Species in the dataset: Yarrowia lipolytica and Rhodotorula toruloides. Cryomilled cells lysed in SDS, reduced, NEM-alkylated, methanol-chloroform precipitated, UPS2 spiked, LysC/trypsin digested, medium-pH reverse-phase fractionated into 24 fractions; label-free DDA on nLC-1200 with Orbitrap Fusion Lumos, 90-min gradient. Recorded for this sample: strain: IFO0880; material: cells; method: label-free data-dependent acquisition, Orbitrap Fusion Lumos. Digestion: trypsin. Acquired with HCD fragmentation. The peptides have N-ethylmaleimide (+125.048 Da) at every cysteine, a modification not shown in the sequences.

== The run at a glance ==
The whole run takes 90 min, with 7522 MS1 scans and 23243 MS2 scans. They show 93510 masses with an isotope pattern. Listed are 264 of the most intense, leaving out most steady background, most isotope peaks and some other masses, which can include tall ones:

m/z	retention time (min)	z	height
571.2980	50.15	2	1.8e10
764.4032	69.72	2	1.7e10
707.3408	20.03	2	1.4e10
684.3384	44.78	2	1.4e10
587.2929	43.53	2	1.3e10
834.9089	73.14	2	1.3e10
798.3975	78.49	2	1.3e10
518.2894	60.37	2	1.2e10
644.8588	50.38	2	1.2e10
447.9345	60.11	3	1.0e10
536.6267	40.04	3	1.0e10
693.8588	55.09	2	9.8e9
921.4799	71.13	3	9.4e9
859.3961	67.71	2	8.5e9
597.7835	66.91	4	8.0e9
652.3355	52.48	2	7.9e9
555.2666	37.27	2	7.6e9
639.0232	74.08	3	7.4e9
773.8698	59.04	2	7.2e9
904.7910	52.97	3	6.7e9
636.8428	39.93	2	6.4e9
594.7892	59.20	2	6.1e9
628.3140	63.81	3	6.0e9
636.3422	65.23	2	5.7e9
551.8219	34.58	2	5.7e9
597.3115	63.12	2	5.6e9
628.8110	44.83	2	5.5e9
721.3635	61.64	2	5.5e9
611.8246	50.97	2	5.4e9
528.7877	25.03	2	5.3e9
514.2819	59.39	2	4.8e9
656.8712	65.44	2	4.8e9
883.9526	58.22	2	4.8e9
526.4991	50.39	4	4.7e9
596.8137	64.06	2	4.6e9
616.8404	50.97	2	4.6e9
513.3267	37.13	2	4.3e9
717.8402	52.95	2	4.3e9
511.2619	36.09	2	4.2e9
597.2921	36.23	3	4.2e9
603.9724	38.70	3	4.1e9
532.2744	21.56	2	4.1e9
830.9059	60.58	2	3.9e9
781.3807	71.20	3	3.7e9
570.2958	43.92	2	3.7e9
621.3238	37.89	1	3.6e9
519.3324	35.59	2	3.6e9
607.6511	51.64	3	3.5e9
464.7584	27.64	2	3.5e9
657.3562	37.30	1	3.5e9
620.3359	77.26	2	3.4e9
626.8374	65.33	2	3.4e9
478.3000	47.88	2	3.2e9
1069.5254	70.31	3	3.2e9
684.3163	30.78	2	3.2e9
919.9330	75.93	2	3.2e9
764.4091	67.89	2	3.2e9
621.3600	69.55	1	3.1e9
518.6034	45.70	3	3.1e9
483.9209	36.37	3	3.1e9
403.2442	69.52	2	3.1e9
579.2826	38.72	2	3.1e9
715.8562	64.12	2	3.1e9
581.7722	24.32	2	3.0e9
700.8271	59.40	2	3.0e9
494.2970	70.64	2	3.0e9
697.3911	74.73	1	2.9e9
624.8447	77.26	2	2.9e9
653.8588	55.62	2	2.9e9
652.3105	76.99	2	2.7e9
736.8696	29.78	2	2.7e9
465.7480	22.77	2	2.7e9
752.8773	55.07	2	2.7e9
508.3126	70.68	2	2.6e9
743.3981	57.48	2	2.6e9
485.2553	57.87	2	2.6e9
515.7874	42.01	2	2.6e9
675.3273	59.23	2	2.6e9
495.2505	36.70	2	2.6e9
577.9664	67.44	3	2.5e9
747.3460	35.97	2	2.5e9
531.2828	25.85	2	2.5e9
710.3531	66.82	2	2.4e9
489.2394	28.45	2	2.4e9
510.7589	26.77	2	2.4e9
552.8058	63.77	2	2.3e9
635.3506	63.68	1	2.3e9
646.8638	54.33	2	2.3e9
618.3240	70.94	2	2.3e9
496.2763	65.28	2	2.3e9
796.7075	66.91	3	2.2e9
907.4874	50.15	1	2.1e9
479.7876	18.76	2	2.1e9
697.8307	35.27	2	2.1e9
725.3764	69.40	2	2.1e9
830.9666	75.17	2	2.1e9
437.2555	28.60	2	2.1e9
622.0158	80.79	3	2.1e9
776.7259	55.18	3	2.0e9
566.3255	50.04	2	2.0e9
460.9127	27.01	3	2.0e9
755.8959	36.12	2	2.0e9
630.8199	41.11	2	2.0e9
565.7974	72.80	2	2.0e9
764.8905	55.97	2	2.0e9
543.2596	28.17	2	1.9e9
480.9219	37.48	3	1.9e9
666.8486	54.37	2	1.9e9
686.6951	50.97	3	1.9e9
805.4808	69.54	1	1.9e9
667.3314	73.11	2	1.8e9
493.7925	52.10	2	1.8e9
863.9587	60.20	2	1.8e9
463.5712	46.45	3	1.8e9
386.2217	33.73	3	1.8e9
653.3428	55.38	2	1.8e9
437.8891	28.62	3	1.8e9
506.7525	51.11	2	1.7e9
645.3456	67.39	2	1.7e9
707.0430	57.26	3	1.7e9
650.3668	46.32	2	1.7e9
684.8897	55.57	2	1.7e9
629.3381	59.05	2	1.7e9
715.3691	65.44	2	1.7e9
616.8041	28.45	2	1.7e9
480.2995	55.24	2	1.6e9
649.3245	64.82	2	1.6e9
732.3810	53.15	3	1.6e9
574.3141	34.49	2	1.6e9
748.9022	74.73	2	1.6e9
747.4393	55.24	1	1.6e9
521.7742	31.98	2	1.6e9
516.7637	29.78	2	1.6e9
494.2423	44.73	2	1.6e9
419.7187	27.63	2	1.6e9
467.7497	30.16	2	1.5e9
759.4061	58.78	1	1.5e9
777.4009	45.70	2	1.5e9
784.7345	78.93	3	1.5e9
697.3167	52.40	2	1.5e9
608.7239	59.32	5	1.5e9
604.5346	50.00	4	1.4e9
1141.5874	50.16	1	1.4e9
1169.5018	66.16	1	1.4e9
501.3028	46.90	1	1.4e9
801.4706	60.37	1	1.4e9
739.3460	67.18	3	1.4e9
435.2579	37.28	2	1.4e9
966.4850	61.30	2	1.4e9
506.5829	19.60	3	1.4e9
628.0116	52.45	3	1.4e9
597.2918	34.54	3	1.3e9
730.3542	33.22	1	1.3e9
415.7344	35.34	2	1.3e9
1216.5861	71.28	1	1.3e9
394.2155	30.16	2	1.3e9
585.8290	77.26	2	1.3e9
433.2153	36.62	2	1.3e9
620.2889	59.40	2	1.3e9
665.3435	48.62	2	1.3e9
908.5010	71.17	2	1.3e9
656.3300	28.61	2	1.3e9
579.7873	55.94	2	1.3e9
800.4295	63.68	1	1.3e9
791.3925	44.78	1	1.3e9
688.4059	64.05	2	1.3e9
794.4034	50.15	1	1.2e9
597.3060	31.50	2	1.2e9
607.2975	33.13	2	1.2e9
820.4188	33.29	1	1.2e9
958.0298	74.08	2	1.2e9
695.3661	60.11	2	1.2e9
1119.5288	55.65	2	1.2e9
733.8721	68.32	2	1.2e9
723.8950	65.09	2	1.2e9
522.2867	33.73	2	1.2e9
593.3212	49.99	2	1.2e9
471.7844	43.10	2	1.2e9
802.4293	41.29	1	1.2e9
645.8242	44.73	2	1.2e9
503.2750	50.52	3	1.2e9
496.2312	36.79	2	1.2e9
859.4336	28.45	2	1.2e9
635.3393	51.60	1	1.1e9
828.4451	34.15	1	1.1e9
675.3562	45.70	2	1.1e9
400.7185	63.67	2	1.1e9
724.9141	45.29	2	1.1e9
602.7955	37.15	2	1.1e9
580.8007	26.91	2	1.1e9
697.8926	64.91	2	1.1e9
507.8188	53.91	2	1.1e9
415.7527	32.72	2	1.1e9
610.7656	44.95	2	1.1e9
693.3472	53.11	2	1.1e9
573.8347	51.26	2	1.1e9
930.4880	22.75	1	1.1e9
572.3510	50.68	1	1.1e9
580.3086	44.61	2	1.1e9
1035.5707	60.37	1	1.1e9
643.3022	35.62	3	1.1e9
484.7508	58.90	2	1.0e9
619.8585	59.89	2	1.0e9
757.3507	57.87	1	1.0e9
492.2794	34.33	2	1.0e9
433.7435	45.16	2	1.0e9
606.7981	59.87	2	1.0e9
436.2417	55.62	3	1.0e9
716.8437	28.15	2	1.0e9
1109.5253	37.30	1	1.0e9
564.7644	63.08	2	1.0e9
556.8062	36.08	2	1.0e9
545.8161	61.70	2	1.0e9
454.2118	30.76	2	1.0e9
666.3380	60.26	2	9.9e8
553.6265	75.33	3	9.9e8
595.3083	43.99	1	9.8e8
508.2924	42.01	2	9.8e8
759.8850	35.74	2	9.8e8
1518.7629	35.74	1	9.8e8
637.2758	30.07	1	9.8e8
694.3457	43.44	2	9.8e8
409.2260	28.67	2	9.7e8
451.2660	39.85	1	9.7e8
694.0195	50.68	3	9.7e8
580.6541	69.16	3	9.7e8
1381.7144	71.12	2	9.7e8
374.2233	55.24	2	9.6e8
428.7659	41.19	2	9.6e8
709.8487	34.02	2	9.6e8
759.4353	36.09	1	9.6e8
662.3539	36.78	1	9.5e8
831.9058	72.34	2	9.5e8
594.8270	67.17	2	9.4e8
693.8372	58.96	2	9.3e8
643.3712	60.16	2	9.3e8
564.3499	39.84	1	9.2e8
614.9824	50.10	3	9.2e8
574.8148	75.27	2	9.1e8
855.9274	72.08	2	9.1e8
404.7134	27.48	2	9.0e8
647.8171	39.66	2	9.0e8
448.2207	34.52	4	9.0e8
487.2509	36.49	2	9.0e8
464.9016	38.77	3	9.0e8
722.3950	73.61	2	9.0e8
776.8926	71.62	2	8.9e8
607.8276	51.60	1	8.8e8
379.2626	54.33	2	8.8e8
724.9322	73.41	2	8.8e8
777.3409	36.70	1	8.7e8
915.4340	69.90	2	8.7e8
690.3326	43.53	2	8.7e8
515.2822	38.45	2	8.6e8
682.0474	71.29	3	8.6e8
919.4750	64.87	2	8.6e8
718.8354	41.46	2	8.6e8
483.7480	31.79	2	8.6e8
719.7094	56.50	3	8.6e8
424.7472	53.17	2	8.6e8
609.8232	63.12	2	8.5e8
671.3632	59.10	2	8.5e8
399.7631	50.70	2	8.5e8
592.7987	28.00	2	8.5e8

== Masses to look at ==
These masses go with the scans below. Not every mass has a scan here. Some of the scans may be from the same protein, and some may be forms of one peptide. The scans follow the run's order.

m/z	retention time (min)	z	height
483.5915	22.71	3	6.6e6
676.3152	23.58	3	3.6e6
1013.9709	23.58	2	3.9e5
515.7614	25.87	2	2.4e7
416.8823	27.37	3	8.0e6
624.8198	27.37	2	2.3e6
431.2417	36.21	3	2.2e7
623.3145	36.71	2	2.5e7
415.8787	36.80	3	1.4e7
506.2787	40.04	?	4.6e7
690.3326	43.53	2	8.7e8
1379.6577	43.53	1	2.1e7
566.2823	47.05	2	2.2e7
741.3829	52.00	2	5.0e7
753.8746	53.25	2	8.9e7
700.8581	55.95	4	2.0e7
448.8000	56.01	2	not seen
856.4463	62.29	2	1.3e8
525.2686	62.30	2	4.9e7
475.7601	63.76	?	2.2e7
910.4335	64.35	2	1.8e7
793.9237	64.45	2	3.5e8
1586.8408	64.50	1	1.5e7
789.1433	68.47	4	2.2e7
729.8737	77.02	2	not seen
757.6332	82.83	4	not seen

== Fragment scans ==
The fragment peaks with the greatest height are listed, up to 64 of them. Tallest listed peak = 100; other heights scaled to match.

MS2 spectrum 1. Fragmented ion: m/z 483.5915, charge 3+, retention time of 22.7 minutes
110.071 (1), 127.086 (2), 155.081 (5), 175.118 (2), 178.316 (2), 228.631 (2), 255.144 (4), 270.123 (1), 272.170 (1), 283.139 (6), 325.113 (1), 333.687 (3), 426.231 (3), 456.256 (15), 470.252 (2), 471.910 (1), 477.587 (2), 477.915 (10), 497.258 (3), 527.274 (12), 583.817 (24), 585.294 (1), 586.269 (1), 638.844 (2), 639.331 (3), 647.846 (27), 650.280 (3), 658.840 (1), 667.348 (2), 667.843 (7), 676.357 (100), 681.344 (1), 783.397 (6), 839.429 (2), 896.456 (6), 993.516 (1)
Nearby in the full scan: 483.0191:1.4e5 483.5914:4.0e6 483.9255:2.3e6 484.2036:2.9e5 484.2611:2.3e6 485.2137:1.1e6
Assigned peaks:
- y_1, 175.118
- y_2, 272.170
- y_4, 456.256
- y_4++, 228.631
- y_5, 585.294
- y_7, 783.397
- y_8++, 470.252
- y_9++, 527.274
- y_10++, 583.817
- y_11++, 647.846
- y_12++, 676.357
- b_2, 155.081
- b_3, 283.139
- b_6++, 333.687
- b_9, 993.516
- b_9++, 497.258
- y_11-H2O++, 638.844
- y_11-NH3++, 639.331
- y_12-H2O++, 667.348
- y_12-NH3++, 667.843
- a_2, 127.086
- a_3, 255.144
- precursor-H2O+++, 477.587
- precursor-NH3+++, 477.915
First choice: PGQLNRPTEPSPR, probability 99%

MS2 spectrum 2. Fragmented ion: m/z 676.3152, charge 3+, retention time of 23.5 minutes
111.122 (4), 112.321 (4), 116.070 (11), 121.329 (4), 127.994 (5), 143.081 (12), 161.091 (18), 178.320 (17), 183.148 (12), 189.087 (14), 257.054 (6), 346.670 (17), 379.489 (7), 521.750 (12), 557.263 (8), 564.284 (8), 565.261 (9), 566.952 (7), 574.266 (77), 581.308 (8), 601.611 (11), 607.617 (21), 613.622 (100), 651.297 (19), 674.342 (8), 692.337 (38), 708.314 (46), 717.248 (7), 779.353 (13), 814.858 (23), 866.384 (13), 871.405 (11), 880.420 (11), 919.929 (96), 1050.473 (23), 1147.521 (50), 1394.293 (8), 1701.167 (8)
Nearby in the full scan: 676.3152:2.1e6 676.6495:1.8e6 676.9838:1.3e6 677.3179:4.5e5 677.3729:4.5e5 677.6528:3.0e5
Assigned peaks:
- y_3++, 161.091
- y_7, 651.297
- y_8, 708.314
- y_9, 779.353
- y_10, 866.384
- y_12, 1050.473
- y_13, 1147.521
- y_13++, 574.266
- y_17++, 814.858
- y_18++, 871.405
- y_19++, 919.929
- y_19+++, 613.622
- b_2, 189.087
- b_8, 880.420
- y_13-H2O++, 565.261
- internal PLESHQ, 692.337
First choice: STPLESHQPPSSAGGSADSSK, probability 99%

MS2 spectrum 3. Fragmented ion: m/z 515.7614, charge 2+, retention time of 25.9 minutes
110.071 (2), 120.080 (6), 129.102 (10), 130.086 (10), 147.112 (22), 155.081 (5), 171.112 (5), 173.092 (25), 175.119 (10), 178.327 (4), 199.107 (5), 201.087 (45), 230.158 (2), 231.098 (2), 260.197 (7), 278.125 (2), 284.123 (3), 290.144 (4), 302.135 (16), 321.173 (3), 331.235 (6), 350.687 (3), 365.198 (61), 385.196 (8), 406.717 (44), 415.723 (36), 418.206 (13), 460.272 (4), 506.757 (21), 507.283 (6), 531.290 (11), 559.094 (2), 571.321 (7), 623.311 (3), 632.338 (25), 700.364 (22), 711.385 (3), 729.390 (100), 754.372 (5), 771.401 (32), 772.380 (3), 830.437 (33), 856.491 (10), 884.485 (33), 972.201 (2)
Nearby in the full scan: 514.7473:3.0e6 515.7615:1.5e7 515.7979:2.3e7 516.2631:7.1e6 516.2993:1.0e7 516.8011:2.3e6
Assigned peaks:
- y_1, 175.119
- y_2, 290.144
- y_3, 418.206
- y_4, 531.290
- y_5, 632.338
- y_6, 729.390
- y_6++, 365.198
- y_7, 830.437
- y_7++, 415.723
- b_2, 201.087
- b_3, 302.135
- y_6-H2O, 711.385
- y_7-H2O++, 406.717
- b_3-H2O, 284.123
- a_2, 173.092
- precursor-H2O++, 506.757
- internal TP-CO, 171.112
- internal TP, 199.107
- internal ET, 231.098
First choice: AETPTLQDR, probability 99%
Probable co-eluting peptide: RITAEEALK [z=2] - y_1 147.112, y_2 260.197, y_3 331.235, b_5 571.321, b_6 700.364, b_7 771.401, b_8 884.485

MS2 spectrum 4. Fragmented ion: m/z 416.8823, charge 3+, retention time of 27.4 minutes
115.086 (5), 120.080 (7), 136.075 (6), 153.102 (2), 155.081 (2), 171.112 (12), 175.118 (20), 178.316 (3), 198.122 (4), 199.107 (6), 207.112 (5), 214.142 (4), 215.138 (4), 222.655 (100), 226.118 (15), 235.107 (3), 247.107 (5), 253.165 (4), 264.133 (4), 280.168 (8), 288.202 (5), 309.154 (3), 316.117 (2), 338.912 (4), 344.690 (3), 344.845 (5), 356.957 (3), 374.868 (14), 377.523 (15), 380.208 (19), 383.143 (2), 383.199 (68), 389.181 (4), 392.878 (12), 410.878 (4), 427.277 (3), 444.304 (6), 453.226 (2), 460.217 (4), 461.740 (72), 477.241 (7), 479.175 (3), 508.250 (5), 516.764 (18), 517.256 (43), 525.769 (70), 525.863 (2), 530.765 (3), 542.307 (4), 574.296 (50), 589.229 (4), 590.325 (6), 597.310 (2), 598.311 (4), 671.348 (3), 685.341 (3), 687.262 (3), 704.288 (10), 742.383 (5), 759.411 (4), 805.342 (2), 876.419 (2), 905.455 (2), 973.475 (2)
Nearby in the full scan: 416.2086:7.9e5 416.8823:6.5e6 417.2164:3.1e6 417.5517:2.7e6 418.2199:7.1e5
Assigned peaks:
- y_1, 175.118
- y_3, 444.304
- y_3++, 222.655
- y_4++, 280.168
- y_5++, 344.690
- y_6, 759.411
- y_6++, 380.208
- y_7++, 461.740
- y_8++, 525.769
- y_9++, 574.296
- y_9+++, 383.199
- b_2, 199.107
- b_7, 805.342
- y_3-NH3, 427.277
- y_3-NH3++, 214.142
- y_4-NH3, 542.307
- y_5-NH3, 671.348
- y_6-NH3, 742.383
- y_7-NH3++, 453.226
- y_8-H2O++, 516.764
- y_8-NH3++, 517.256
- b_3-H2O, 309.154
- a_2, 171.112
- precursor-H2O+++, 410.878
- internal PQ-CO, 198.122
- internal YA-CO, 207.112
- internal PQ, 226.118
- internal YA, 235.107
- internal PQY, 389.181
- internal PQYA, 460.217
- internal YAED, 479.175
- internal PQYAED, 704.288
- imm. Y, 136.075
First choice: TPQYAEDLRR, probability 99%

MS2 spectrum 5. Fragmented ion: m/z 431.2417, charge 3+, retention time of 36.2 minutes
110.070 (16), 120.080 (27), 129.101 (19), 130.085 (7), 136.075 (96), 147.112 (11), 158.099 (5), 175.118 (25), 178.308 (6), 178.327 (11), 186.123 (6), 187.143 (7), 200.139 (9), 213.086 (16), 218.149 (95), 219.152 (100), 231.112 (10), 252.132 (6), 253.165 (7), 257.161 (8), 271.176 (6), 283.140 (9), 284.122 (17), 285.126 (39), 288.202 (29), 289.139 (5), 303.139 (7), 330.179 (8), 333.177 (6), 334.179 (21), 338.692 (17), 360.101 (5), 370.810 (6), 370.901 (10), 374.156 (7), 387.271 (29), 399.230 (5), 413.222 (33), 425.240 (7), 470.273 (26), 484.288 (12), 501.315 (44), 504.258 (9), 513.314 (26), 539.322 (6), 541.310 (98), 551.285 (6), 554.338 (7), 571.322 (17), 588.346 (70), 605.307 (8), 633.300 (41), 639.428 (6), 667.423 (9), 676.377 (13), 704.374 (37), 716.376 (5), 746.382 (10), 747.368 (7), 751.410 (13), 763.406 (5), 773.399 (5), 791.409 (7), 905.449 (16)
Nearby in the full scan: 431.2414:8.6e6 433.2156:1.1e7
Assigned peaks:
- y_1, 175.118
- y_2, 288.202
- y_3, 387.271
- y_4, 501.315
- y_5, 588.346
- y_6, 751.410
- b_4, 470.273
- b_5, 541.310
- b_6, 704.374
- b_7, 791.409
- b_8, 905.449
- y_2-NH3, 271.176
- y_4-NH3, 484.288
- y_5-NH3, 571.322
- b_2-NH3, 253.165
- b_7-H2O, 773.399
- a_5, 513.314
- a_6, 676.377
- a_7, 763.406
- precursor-H2O+++, 425.240
- imm. Y, 136.075
First choice: LREAAYSNVLR, probability 99%

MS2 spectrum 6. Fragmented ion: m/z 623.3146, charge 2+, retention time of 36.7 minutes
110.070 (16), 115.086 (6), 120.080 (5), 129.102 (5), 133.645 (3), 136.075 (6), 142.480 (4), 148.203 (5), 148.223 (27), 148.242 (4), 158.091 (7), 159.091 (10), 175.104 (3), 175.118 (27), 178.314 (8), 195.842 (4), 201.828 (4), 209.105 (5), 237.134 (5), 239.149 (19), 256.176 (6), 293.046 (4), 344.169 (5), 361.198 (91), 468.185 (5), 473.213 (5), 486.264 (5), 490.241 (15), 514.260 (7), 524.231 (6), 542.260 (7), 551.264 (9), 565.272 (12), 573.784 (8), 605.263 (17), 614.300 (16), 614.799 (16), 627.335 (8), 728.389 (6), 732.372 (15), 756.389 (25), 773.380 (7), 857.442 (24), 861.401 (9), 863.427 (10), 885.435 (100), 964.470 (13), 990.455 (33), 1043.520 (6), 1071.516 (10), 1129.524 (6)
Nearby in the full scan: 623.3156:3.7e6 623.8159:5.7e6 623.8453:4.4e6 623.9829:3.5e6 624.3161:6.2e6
Assigned peaks:
- y_1, 175.118
- y_2, 361.198
- y_3, 490.241
- y_5, 732.372
- y_6, 861.401
- y_7, 990.455
- y_8++, 573.784
- b_2, 256.176
- b_4, 514.260
- b_5, 627.335
- b_6, 756.389
- b_7, 885.435
- b_8, 1071.516
- y_1-NH3, 158.091
- y_2-NH3, 344.169
- y_3-NH3, 473.213
- y_8-NH3, 1129.524
- y_8-NH3++, 565.272
- b_2-NH3, 239.149
- a_6, 728.389
- a_7, 857.442
- a_8, 1043.520
- precursor-H2O++, 614.300
- precursor-NH3++, 614.799
- imm. W, 159.091
First choice: VREELEEWR, probability 99%

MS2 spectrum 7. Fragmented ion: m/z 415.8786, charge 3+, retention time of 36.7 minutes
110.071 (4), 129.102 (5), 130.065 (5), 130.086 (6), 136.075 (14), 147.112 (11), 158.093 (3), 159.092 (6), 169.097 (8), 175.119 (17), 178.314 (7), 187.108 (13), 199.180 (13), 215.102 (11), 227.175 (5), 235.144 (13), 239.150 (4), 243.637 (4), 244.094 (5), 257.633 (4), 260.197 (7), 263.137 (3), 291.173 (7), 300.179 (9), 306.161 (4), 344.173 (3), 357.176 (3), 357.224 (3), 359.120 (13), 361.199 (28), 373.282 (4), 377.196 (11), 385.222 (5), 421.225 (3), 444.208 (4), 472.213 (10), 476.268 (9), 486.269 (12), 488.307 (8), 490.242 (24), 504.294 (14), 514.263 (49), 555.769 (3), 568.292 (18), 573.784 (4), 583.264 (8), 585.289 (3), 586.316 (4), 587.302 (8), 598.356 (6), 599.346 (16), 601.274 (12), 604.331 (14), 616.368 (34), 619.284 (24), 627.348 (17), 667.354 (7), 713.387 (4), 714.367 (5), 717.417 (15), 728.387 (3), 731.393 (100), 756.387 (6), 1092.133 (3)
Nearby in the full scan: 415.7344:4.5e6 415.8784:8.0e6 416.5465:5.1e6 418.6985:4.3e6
The same neutral mass as scan 6, in a different charge state and at about the same time. Shared peaks include that scan's b_4, b_5, b_6, y_1, y_2, y_3 and y_8++.
Assigned peaks:
- y_1, 175.119
- y_2, 361.199
- y_3, 490.242
- y_4, 619.284
- y_8++, 573.784
- b_3, 385.222
- b_4, 514.263
- b_4++, 257.633
- b_5, 627.348
- b_6, 756.387
- y_1-NH3, 158.093
- y_2-NH3, 344.173
- y_4-H2O, 601.274
- y_5-H2O, 714.367
- b_2-NH3, 239.150
- a_3, 357.224
- a_4, 486.269
- imm. W, 159.092
First choice: VREELEEWR, probability 99%

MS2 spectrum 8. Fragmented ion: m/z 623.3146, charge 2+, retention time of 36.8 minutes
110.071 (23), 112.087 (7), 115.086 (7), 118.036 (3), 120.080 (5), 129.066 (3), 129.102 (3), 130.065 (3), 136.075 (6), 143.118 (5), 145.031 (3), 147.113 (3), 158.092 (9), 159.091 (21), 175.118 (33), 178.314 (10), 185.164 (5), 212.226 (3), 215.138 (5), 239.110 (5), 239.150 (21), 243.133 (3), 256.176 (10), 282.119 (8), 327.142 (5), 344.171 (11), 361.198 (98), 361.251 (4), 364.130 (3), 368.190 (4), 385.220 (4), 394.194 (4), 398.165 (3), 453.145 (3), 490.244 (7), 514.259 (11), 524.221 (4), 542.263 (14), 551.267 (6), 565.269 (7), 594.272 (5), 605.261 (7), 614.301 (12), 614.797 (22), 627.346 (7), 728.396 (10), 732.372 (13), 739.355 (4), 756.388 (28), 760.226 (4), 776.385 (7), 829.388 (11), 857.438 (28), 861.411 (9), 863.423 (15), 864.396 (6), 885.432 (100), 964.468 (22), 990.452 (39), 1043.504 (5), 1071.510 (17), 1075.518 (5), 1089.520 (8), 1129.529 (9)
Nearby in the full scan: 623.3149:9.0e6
Same precursor as scan 6 and at about the same time. The peaks in common include that scan's b_7, b_8, y_1, y_2, y_3, y_5, y_6 and y_7.
Assigned peaks:
- y_1, 175.118
- y_2, 361.198
- y_3, 490.244
- y_5, 732.372
- y_6, 861.411
- y_7, 990.452
- b_2, 256.176
- b_3, 385.220
- b_4, 514.259
- b_5, 627.346
- b_6, 756.388
- b_7, 885.432
- b_8, 1071.510
- y_1-NH3, 158.092
- y_2-NH3, 344.171
- y_8-NH3, 1129.529
- y_8-NH3++, 565.269
- b_2-NH3, 239.150
- b_3-NH3, 368.190
- b_6-NH3, 739.355
- a_6, 728.396
- a_7, 857.438
- precursor-NH3++, 614.797
- internal EL-CO, 215.138
- internal EL, 243.133
- imm. R-NH3, 112.087
- imm. W, 159.091
First choice: VREELEEWR, probability 99%

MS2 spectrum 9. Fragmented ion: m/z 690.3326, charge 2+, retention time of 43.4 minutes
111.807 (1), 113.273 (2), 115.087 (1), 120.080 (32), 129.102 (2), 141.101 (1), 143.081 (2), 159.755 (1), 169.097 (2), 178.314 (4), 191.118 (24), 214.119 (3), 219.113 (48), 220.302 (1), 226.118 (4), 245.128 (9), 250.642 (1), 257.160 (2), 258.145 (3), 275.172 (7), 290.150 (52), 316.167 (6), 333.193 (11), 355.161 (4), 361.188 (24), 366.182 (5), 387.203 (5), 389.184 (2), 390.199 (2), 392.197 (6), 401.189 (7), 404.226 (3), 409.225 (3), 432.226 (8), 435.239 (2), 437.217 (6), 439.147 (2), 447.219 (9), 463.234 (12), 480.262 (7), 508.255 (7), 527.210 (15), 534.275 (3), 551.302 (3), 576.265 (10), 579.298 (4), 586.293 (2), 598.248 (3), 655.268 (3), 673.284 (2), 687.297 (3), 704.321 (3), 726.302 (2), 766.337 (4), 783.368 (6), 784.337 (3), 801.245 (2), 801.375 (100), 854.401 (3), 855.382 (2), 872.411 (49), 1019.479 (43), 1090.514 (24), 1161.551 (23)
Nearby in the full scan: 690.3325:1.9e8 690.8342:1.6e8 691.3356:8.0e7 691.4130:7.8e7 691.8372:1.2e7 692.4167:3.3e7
Assigned peaks:
- y_2, 275.172
- y_3, 390.199
- y_4, 447.219
- y_5, 576.265
- y_6, 704.321
- y_7, 801.375
- y_7++, 401.189
- y_8, 872.411
- y_9, 1019.479
- y_10, 1090.514
- y_11, 1161.551
- b_2, 219.113
- b_3, 290.150
- b_4, 361.188
- b_5, 508.255
- b_6, 579.298
- y_1-H2O, 129.102
- y_2-H2O, 257.160
- y_2-NH3, 258.145
- y_6-NH3, 687.297
- y_7-H2O, 783.368
- y_8-H2O, 854.401
- y_8-NH3, 855.382
- a_2, 191.118
- a_4, 333.193
- a_5, 480.262
- internal AA-CO, 115.087
- internal AP-CO, 141.101
- internal AA, 143.081
- internal AP, 169.097
- internal AAA, 214.119
- internal PQ, 226.118
- internal FAP, 316.167
- internal PQE, 355.161
- internal AFAP, 387.203
- internal PQEGD, 527.210
- internal PQEGDQ, 655.268
- imm. F, 120.080
First choice: FAAAFAPQEGDQK, probability 99%

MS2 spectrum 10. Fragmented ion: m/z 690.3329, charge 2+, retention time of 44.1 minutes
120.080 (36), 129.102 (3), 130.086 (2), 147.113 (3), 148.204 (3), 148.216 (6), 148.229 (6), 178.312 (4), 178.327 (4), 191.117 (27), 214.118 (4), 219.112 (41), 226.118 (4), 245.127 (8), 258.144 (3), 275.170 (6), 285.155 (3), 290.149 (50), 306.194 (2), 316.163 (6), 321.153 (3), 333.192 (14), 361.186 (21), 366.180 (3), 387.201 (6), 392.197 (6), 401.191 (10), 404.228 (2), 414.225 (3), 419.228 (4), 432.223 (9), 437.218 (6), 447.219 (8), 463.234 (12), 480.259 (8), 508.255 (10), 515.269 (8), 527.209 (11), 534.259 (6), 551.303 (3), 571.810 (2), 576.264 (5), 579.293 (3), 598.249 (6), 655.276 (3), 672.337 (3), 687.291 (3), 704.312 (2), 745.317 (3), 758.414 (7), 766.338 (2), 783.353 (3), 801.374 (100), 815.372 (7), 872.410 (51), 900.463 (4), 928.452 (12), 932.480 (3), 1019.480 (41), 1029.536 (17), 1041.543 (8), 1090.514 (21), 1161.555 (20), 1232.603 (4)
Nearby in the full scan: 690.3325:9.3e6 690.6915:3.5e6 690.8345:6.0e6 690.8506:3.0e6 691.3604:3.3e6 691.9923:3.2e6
The same precursor as scan 9. Shared peaks include scan 9's y_4, y_5, y_7, y_7++, y_8, y_9, y_10 and y_11.
Assigned peaks:
- y_1, 147.113
- y_2, 275.170
- y_4, 447.219
- y_5, 576.264
- y_7, 801.374
- y_7++, 401.191
- y_8, 872.410
- y_9, 1019.480
- y_10, 1090.514
- y_11, 1161.555
- y_12, 1232.603
- b_2, 219.112
- b_3, 290.149
- b_4, 361.186
- b_5, 508.255
- b_6, 579.293
- y_1-H2O, 129.102
- y_1-NH3, 130.086
- y_2-NH3, 258.144
- y_6-NH3, 687.291
- a_2, 191.117
- a_4, 333.192
- a_5, 480.259
- internal AAA, 214.118
- internal PQ, 226.118
- internal FAP, 316.163
- internal AFAP, 387.201
- internal PQEGD, 527.209
- imm. F, 120.080
First choice: FAAAFAPQEGDQK, probability 99%

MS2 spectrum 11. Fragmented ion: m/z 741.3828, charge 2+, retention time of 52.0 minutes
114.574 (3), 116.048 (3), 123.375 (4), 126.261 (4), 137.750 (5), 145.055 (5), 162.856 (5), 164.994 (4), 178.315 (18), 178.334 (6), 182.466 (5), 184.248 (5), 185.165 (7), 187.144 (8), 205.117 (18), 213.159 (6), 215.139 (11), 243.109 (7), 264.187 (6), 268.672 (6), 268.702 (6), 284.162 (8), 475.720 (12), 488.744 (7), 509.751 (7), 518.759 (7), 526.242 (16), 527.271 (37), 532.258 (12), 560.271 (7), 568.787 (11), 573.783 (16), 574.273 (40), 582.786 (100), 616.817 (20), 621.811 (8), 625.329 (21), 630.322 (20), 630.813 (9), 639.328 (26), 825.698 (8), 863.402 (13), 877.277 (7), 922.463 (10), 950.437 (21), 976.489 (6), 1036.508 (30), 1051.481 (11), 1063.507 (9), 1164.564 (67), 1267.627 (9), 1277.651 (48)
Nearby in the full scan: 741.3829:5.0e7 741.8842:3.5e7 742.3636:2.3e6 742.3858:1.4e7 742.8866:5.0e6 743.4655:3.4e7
Assigned peaks: nothing assigned
First choice: unidentified

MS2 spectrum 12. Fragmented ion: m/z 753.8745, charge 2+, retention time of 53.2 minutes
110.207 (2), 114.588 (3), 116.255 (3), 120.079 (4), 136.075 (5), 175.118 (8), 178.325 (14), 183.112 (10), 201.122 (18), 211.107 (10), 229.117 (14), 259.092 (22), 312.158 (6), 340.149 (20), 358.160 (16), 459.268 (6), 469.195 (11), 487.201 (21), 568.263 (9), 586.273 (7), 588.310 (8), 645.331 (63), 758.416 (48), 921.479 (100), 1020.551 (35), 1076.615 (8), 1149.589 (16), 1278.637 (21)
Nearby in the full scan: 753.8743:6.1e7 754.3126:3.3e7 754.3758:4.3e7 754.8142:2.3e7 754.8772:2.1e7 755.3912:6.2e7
Assigned peaks:
- y_1, 175.118
- y_4, 459.268
- y_5, 588.310
- y_6, 645.331
- y_7, 758.416
- y_8, 921.479
- y_9, 1020.551
- y_10, 1149.589
- y_11, 1278.637
- b_2, 229.117
- b_3, 358.160
- b_4, 487.201
- b_5, 586.273
- b_2-H2O, 211.107
- b_3-H2O, 340.149
- b_4-H2O, 469.195
- b_5-H2O, 568.263
- a_2, 201.122
- internal EE, 259.092
- imm. Y, 136.075
First choice: EVEEVYLGENGIR, probability 99%

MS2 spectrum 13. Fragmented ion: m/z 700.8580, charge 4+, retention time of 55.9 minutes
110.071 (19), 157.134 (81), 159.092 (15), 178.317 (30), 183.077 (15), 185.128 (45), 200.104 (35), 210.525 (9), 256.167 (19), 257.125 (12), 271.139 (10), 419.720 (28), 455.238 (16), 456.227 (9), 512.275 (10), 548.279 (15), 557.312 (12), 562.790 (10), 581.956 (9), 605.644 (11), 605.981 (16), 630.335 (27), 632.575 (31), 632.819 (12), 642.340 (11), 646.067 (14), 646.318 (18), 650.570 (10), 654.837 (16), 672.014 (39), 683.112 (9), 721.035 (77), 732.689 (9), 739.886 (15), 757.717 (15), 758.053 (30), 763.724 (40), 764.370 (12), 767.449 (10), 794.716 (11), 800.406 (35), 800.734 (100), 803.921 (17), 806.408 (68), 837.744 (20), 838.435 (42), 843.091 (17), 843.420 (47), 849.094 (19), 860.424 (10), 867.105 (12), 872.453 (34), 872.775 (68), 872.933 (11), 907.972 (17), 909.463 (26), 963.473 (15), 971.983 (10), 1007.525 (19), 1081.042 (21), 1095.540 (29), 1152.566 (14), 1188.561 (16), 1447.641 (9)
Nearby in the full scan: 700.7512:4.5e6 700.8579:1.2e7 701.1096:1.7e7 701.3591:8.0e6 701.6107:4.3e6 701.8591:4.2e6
Assigned peaks:
- y_6, 630.335
- y_8, 838.435
- y_8++, 419.720
- y_9, 909.463
- y_9++, 455.238
- y_10, 1095.540
- y_10++, 548.279
- y_14++, 739.886
- y_15++, 803.921
- y_16++, 872.453
- y_16+++, 581.956
- y_17++, 907.972
- y_17+++, 605.644
- y_18++, 971.983
- y_19++, 1007.525
- y_19+++, 672.014
- y_20++, 1081.042
- y_20+++, 721.035
- y_21+++, 763.724
- y_22+++, 806.408
- y_23+++, 849.094
- y_24+++, 872.775
- b_2, 185.128
- b_3, 256.167
- b_5, 512.275
- y_18-NH3++, 963.473
- a_2, 157.134
- internal AQ, 200.104
- internal QQ, 257.125
- internal AQA, 271.139
- imm. H, 110.071
- imm. W, 159.092
- y_17+++ M+1, 605.981
First choice: ALAQQQFAQAHQAQALWAHAQAQAGR, probability 99%

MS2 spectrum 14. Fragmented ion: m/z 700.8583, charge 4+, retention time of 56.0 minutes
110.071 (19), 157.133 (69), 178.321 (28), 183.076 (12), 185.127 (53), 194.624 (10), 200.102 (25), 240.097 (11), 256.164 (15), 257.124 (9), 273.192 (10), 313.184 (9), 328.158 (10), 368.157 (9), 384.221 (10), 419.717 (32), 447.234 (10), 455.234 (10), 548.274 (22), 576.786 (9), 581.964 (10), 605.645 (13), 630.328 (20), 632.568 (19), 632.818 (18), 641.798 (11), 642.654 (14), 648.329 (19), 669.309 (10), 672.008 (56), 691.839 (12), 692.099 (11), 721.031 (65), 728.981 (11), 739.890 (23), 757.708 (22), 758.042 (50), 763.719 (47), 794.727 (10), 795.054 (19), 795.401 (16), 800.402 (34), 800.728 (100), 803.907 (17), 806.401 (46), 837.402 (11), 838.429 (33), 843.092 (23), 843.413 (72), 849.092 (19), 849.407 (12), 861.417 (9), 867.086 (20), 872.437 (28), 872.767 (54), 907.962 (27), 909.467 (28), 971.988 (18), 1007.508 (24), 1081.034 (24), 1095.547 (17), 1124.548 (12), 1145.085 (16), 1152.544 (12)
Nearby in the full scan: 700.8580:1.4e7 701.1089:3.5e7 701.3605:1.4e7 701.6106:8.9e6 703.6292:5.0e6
The same precursor as scan 13 and at about the same time. The peaks in common include that scan's y_19++, y_19+++, y_20++, y_20+++, y_21+++, y_22+++, y_23+++ and y_24+++.
Assigned peaks:
- y_6, 630.328
- y_8, 838.429
- y_8++, 419.717
- y_9, 909.467
- y_9++, 455.234
- y_10, 1095.547
- y_10++, 548.274
- y_14++, 739.890
- y_15++, 803.907
- y_16++, 872.437
- y_16+++, 581.964
- y_17++, 907.962
- y_17+++, 605.645
- y_18++, 971.988
- y_18+++, 648.329
- y_19++, 1007.508
- y_19+++, 672.008
- y_20++, 1081.034
- y_20+++, 721.031
- y_21++, 1145.085
- y_21+++, 763.719
- y_22+++, 806.401
- y_23+++, 849.092
- y_24+++, 872.767
- b_2, 185.127
- b_3, 256.164
- b_4, 384.221
- y_15-NH3++, 795.401
- a_2, 157.133
- internal AQ, 200.102
- internal QQ, 257.124
- internal LAQ, 313.184
- imm. H, 110.071
First choice: ALAQQQFAQAHQAQALWAHAQAQAGR, probability 99%

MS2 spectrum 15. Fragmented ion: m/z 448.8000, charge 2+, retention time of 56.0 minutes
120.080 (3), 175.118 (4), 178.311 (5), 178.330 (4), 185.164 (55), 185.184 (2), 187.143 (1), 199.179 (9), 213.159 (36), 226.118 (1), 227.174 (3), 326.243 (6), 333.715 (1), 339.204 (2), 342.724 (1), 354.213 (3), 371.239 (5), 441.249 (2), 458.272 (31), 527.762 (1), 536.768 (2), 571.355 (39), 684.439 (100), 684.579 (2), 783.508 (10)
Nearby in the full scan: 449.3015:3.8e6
Assigned peaks:
- y_1, 175.118
- y_3, 371.239
- y_4, 458.272
- y_5, 571.355
- y_6, 684.439
- y_6++, 342.724
- y_7, 783.508
- b_2, 213.159
- b_3, 326.243
- y_3-NH3, 354.213
- y_4-NH3, 441.249
- y_6-H2O++, 333.715
- a_2, 185.164
- internal II-CO, 199.179
- internal II, 227.174
First choice: IVIISPVR, probability 99%

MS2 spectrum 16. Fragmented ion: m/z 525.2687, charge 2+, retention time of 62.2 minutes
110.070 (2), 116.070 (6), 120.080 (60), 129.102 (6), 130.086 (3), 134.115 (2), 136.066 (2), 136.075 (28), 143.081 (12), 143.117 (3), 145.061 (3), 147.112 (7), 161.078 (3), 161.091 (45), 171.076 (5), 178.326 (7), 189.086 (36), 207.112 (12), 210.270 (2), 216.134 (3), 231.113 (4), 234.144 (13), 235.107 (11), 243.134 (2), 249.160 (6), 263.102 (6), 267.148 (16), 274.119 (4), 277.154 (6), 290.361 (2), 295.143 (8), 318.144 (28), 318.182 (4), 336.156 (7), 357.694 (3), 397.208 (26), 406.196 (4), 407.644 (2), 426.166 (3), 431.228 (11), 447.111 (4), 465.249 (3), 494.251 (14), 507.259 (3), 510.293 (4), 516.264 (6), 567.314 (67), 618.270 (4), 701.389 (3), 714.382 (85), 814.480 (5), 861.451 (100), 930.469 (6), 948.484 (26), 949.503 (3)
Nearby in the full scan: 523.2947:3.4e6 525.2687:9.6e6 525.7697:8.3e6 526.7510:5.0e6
Assigned peaks:
- y_1, 147.112
- y_2, 234.144
- y_3, 397.208
- y_4, 510.293
- y_5, 567.314
- y_6, 714.382
- y_6++, 357.694
- y_7, 861.451
- y_7++, 431.228
- y_8, 948.484
- b_2, 189.086
- b_3, 336.156
- y_1-H2O, 129.102
- y_1-NH3, 130.086
- y_2-H2O, 216.134
- y_8-H2O, 930.469
- b_2-H2O, 171.076
- b_3-H2O, 318.144
- a_2, 161.091
- precursor-H2O++, 516.264
- internal SF-CO, 207.112
- internal SF, 235.107
- internal IY-CO, 249.160
- internal FF-CO, 267.148
- internal IY, 277.154
- internal FF, 295.143
- internal FGI, 318.182
- internal FFGI, 465.249
- imm. F, 120.080
- imm. Y, 136.075
First choice: TSFFGIYSK, probability 99%

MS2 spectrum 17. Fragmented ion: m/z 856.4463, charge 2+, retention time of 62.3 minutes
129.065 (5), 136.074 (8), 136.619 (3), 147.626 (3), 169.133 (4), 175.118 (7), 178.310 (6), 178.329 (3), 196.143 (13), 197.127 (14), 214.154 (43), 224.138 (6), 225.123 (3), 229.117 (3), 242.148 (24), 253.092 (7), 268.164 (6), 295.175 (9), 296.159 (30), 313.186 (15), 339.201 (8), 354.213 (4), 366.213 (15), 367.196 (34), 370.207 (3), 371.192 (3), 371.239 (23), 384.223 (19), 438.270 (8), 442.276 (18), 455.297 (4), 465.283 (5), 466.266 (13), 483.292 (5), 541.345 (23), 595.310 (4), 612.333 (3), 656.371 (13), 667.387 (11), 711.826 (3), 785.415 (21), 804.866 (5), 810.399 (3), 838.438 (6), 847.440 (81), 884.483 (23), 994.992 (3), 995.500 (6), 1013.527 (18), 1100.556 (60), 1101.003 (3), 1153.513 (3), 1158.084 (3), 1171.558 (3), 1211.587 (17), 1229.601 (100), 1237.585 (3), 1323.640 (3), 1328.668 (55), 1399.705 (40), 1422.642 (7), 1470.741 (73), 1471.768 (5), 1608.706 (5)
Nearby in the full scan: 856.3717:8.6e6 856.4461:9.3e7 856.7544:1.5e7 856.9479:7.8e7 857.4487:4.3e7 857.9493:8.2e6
Assigned peaks:
- y_1, 175.118
- y_3, 371.239
- y_4, 442.276
- y_5, 541.345
- y_6, 656.371
- y_7, 785.415
- y_8, 884.483
- y_9, 1013.527
- y_10, 1100.556
- y_11, 1229.601
- y_12, 1328.668
- y_13, 1399.705
- y_14, 1470.741
- b_2, 242.148
- b_3, 313.186
- b_4, 384.223
- b_5, 483.292
- b_6, 612.333
- b_11, 1171.558
- y_3-NH3, 354.213
- y_11-H2O, 1211.587
- b_2-H2O, 224.138
- b_2-NH3, 225.123
- b_3-H2O, 295.175
- b_3-NH3, 296.159
- b_4-H2O, 366.213
- b_4-NH3, 367.196
- b_5-H2O, 465.283
- b_5-NH3, 466.266
- b_6-NH3, 595.310
- b_8-H2O, 810.399
- b_13-H2O, 1323.640
- a_2, 214.154
- a_5, 455.297
- precursor-H2O++, 847.440
- internal PV-CO, 169.133
- internal PV, 197.127
- internal VE, 229.117
- internal VAP, 268.164
- internal AAVE, 371.192
First choice: QIAAVESEVEDVAPVR, probability 99%

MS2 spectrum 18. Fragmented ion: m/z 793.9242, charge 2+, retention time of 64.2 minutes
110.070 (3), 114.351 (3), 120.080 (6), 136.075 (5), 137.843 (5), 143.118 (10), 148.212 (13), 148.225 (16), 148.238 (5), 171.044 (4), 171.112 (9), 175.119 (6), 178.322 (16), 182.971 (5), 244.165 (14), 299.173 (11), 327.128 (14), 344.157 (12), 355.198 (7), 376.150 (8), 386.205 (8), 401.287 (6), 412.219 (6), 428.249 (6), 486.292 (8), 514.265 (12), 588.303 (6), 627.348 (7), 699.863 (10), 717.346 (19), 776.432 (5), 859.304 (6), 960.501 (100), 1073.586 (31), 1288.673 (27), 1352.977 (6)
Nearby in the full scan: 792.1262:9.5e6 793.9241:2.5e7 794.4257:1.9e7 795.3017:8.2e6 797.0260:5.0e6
Assigned peaks:
- y_2, 244.165
- y_4, 486.292
- y_8, 960.501
- y_9, 1073.586
- y_11, 1288.673
- b_2, 171.112
- b_3, 299.173
- b_4, 386.205
- b_5, 514.265
- b_6, 627.348
- y_3-H2O, 355.198
- y_12-H2O++, 699.863
- a_2, 143.118
- internal QSQ, 344.157
- internal PYD, 376.150
- internal PYDVL, 588.303
- internal PYDVLE, 717.346
- imm. Y, 136.075
First choice: AVQSQIPYDVLEPK, probability 99%

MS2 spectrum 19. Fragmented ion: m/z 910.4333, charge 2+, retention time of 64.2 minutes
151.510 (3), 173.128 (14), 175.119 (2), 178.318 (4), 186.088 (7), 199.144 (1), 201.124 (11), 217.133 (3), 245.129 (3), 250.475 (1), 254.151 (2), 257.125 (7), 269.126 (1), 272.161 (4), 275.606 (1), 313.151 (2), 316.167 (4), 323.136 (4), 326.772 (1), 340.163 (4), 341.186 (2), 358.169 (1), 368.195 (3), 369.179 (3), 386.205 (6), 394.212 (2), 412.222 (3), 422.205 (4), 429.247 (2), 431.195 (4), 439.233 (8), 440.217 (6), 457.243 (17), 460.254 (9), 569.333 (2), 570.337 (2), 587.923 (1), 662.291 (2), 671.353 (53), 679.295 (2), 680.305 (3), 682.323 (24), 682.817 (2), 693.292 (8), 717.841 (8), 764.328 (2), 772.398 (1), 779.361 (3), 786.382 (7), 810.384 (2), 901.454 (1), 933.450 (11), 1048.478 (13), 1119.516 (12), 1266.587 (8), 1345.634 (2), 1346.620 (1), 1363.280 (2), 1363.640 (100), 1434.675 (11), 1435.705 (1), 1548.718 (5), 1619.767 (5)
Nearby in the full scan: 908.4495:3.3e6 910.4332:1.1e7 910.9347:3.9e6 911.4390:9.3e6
Assigned peaks:
- y_1, 175.119
- y_4, 460.254
- y_6, 671.353
- y_7, 786.382
- y_8, 933.450
- y_9, 1048.478
- y_10, 1119.516
- y_11, 1266.587
- y_12, 1363.640
- y_12++, 682.323
- y_13, 1434.675
- y_13++, 717.841
- y_14, 1548.718
- y_15, 1619.767
- y_15++, 810.384
- b_2, 201.124
- b_3, 272.161
- b_4, 386.205
- b_5, 457.243
- b_8, 772.398
- y_12-H2O, 1345.634
- y_12-NH3, 1346.620
- b_3-H2O, 254.151
- b_4-H2O, 368.195
- b_4-NH3, 369.179
- b_5-H2O, 439.233
- b_5-NH3, 440.217
- a_2, 173.128
- a_5, 429.247
- internal AN, 186.088
- internal PF-CO, 217.133
- internal PF, 245.129
- internal ANA, 257.125
- internal APF, 316.167
- internal PFAD, 431.195
- internal PFADFD, 693.292
First choice: TVANAPFADFDPNPSTR, probability 99%

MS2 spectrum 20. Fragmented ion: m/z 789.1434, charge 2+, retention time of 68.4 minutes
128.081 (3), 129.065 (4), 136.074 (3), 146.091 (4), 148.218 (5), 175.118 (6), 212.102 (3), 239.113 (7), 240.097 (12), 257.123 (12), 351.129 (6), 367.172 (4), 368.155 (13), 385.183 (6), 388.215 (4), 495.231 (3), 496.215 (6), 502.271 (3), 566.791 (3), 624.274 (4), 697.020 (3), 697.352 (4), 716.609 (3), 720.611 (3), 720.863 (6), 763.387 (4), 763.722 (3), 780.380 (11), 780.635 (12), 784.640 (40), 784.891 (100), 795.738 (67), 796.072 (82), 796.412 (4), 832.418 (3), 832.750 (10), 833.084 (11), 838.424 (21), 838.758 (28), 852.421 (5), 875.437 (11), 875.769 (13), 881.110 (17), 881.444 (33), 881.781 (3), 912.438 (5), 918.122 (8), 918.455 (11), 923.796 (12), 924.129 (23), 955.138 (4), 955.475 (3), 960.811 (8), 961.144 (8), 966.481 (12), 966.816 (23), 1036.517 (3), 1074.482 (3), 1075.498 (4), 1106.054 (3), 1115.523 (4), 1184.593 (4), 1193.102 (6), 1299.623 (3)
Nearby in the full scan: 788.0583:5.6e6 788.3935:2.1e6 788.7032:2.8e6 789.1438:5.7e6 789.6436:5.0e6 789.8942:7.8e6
Assigned peaks: nothing assigned
First choice: no reliable match

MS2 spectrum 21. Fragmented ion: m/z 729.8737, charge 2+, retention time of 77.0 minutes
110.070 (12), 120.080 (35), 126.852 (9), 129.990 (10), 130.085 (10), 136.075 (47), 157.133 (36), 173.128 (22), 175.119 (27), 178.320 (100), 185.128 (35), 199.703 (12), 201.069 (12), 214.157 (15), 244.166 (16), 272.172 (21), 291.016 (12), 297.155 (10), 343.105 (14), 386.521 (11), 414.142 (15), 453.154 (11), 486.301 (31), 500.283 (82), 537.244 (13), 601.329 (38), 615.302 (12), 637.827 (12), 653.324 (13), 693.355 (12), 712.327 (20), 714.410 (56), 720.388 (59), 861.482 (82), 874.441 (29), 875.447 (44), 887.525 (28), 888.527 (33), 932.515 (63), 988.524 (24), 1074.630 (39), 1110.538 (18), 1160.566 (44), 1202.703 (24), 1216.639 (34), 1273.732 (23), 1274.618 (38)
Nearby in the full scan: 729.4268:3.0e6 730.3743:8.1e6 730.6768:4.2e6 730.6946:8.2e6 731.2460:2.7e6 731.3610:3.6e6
Assigned peaks:
- y_1, 175.119
- y_2, 272.172
- y_4, 486.301
- y_5, 601.329
- y_6, 714.410
- y_7, 861.482
- y_8, 932.515
- y_9, 1160.566
- y_10, 1274.618
- b_2, 185.128
- a_2, 157.133
- internal ANC, 414.142
- imm. F, 120.080
First choice: LANCAFIDTLPR, probability 99%

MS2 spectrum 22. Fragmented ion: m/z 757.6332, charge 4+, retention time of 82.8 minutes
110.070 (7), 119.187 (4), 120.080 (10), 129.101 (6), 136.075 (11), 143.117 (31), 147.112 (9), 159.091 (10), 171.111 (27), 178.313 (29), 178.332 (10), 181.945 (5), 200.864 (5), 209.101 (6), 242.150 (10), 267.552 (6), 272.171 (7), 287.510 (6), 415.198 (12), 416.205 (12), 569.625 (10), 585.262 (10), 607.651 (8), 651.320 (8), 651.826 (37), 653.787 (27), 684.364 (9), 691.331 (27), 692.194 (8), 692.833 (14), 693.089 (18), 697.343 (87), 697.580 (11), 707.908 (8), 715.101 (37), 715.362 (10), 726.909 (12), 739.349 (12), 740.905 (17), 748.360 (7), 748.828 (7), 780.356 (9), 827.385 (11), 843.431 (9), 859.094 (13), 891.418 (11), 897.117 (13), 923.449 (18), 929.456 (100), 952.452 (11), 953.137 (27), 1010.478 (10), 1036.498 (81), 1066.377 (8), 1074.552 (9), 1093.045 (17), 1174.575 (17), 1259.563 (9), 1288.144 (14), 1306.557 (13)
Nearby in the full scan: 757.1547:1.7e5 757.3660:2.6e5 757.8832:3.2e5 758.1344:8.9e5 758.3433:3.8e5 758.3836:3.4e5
Assigned peaks:
- y_1, 147.112
- y_5, 651.320
- y_6, 780.356
- y_10, 1306.557
- y_10++, 653.787
- y_13++, 827.385
- y_15++, 952.452
- y_17++, 1036.498
- y_17+++, 691.331
- y_18++, 1093.045
- y_19++, 1174.575
- y_22++, 1288.144
- y_22+++, 859.094
- y_23+++, 897.117
- y_24+++, 929.456
- y_24++++, 697.343
- y_25+++, 953.137
- y_25++++, 715.101
- b_2, 171.111
- b_3, 242.150
- b_9, 843.431
- y_1-H2O, 129.101
- a_2, 143.117
- internal AH, 209.101
- imm. H, 110.070
- imm. Y, 136.075
- imm. W, 159.091
First choice: GLAPNGGLYIPAHLPHLPENWEQDW[Trp->Kynurenin]AK, probability 80%

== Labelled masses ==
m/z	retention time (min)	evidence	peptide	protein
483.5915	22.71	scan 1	PGQLNRPTEPSPR	FGENESH: predicted gene_2.406 protein (A0A0K3CDY1)
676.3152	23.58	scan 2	STPLESHQPPSSAGGSADSSK	FGENESH: predicted gene_2.406 protein (A0A0K3CDY1)
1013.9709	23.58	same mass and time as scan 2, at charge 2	STPLESHQPPSSAGGSADSSK	FGENESH: predicted gene_2.406 protein (A0A0K3CDY1)
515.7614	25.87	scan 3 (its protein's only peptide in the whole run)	AETPTLQDR	BY PROTMAP: gi|472587806|gb|EMS25302.1| Sit4-associated protein [Rhodosporidium toruloides NP11] gi|647398866|emb|CDR43112.1| RHTO0S07e08438g1_1 [Rhodosporidium toruloides] (A0A0K3CLF2) (rests on one peptide)
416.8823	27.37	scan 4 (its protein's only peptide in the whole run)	TPQYAEDLRR	RHTO0S04e06018g1_1 (A0A061AVZ7) (rests on one peptide)
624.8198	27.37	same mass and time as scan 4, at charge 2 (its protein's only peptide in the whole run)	TPQYAEDLRR	RHTO0S04e06018g1_1 (A0A061AVZ7) (rests on one peptide)
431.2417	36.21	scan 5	LREAAYSNVLR	BY PROTMAP: gi|472587257|gb|EMS24756.1| ABC transporter [Rhodosporidium toruloides NP11] gi|647401184|emb|CDR47255.1| RHTO0S14e01134g1_1 [Rhodosporidium toruloides] (A0A0K3CA36)
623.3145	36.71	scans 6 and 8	VREELEEWR	BY PROTMAP: gi|342319143|gb|EGU11093.1| Proteophosphoglycan 5 [Rhodotorula glutinis ATCC 204091] (A0A0K3CIZ0)
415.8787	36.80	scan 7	VREELEEWR	BY PROTMAP: gi|342319143|gb|EGU11093.1| Proteophosphoglycan 5 [Rhodotorula glutinis ATCC 204091] (A0A0K3CIZ0)
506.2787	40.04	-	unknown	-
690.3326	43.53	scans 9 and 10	FAAAFAPQEGDQK	Iron permease FTR1 family-domain containing protein (A0A2T0A4Z5)
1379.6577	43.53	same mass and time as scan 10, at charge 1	FAAAFAPQEGDQK	Iron permease FTR1 family-domain containing protein (A0A2T0A4Z5)
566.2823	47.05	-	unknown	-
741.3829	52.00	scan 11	unknown	-
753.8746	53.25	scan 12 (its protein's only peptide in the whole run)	EVEEVYLGENGIR	3-hydroxyisobutyrate dehydrogenase (A0A0K3CH66) (rests on one peptide)
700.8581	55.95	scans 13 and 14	ALAQQQFAQAHQAQALWAHAQAQAGR	BY PROTMAP: gi|342319143|gb|EGU11093.1| Proteophosphoglycan 5 [Rhodotorula glutinis ATCC 204091] (A0A0K3CIZ0)
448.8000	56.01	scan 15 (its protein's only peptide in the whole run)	IVIISPVR	FGENESH: predicted gene_8.76 protein (A0A0K3CIQ4) (rests on one peptide)
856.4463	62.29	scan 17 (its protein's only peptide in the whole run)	QIAAVESEVEDVAPVR	WD40-repeat-containing domain protein (A0A2T0A7Y7) (rests on one peptide)
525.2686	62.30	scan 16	TSFFGIYSK	Iron permease FTR1 family-domain containing protein (A0A2T0A4Z5)
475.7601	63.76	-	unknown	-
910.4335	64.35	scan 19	TVANAPFADFDPNPSTR	FGENESH: predicted gene_2.406 protein (A0A0K3CDY1)
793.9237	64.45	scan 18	AVQSQIPYDVLEPK	threonine synthase (A0A0K3CJ45)
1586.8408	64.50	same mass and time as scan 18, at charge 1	AVQSQIPYDVLEPK	threonine synthase (A0A0K3CJ45)
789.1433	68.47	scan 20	unknown	-
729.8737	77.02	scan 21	LANCAFIDTLPR	BY PROTMAP: gi|472587257|gb|EMS24756.1| ABC transporter [Rhodosporidium toruloides NP11] gi|647401184|emb|CDR47255.1| RHTO0S14e01134g1_1 [Rhodosporidium toruloides] (A0A0K3CA36)
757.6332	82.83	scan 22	GLAPNGGLYIPAHLPHLPENWEQDW[Trp->Kynurenin]AK (uncertain)	threonine synthase (A0A0K3CJ45), if the peptide is right

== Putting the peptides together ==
- Scans 1, 2 and 19: 3 peptides of FGENESH: predicted gene_2.406 protein (FGENESH: predicted gene_2.406, A0A0K3CDY1). These scans cover residues 37-53, 80-92 and 1046-1066 of its 1773 residues.
- Scans 5 and 21: 2 peptides of BY PROTMAP: gi|472587257|gb|EMS24756.1| ABC transporter [Rhodosporidium toruloides NP11] gi|647401184|emb|CDR47255.1| RHTO0S14e01134g1_1 [Rhodosporidium toruloides] (FGENESH: predicted gene_2.547, A0A0K3CA36). These scans cover residues 213-223 and 613-624 of its 757 residues.
- Scans 6, 7, 8, 13 and 14: 2 peptides of BY PROTMAP: gi|342319143|gb|EGU11093.1| Proteophosphoglycan 5 [Rhodotorula glutinis ATCC 204091] (FGENESH: predicted gene_10.332, A0A0K3CIZ0). These scans cover residues 371-379 and 631-656 of its 741 residues.
- Scans 9, 10 and 16: 2 peptides of Iron permease FTR1 family-domain containing protein (AAT19DRAFT_15845, A0A2T0A4Z5). These scans cover residues 134-146 and 334-342 of its 429 residues.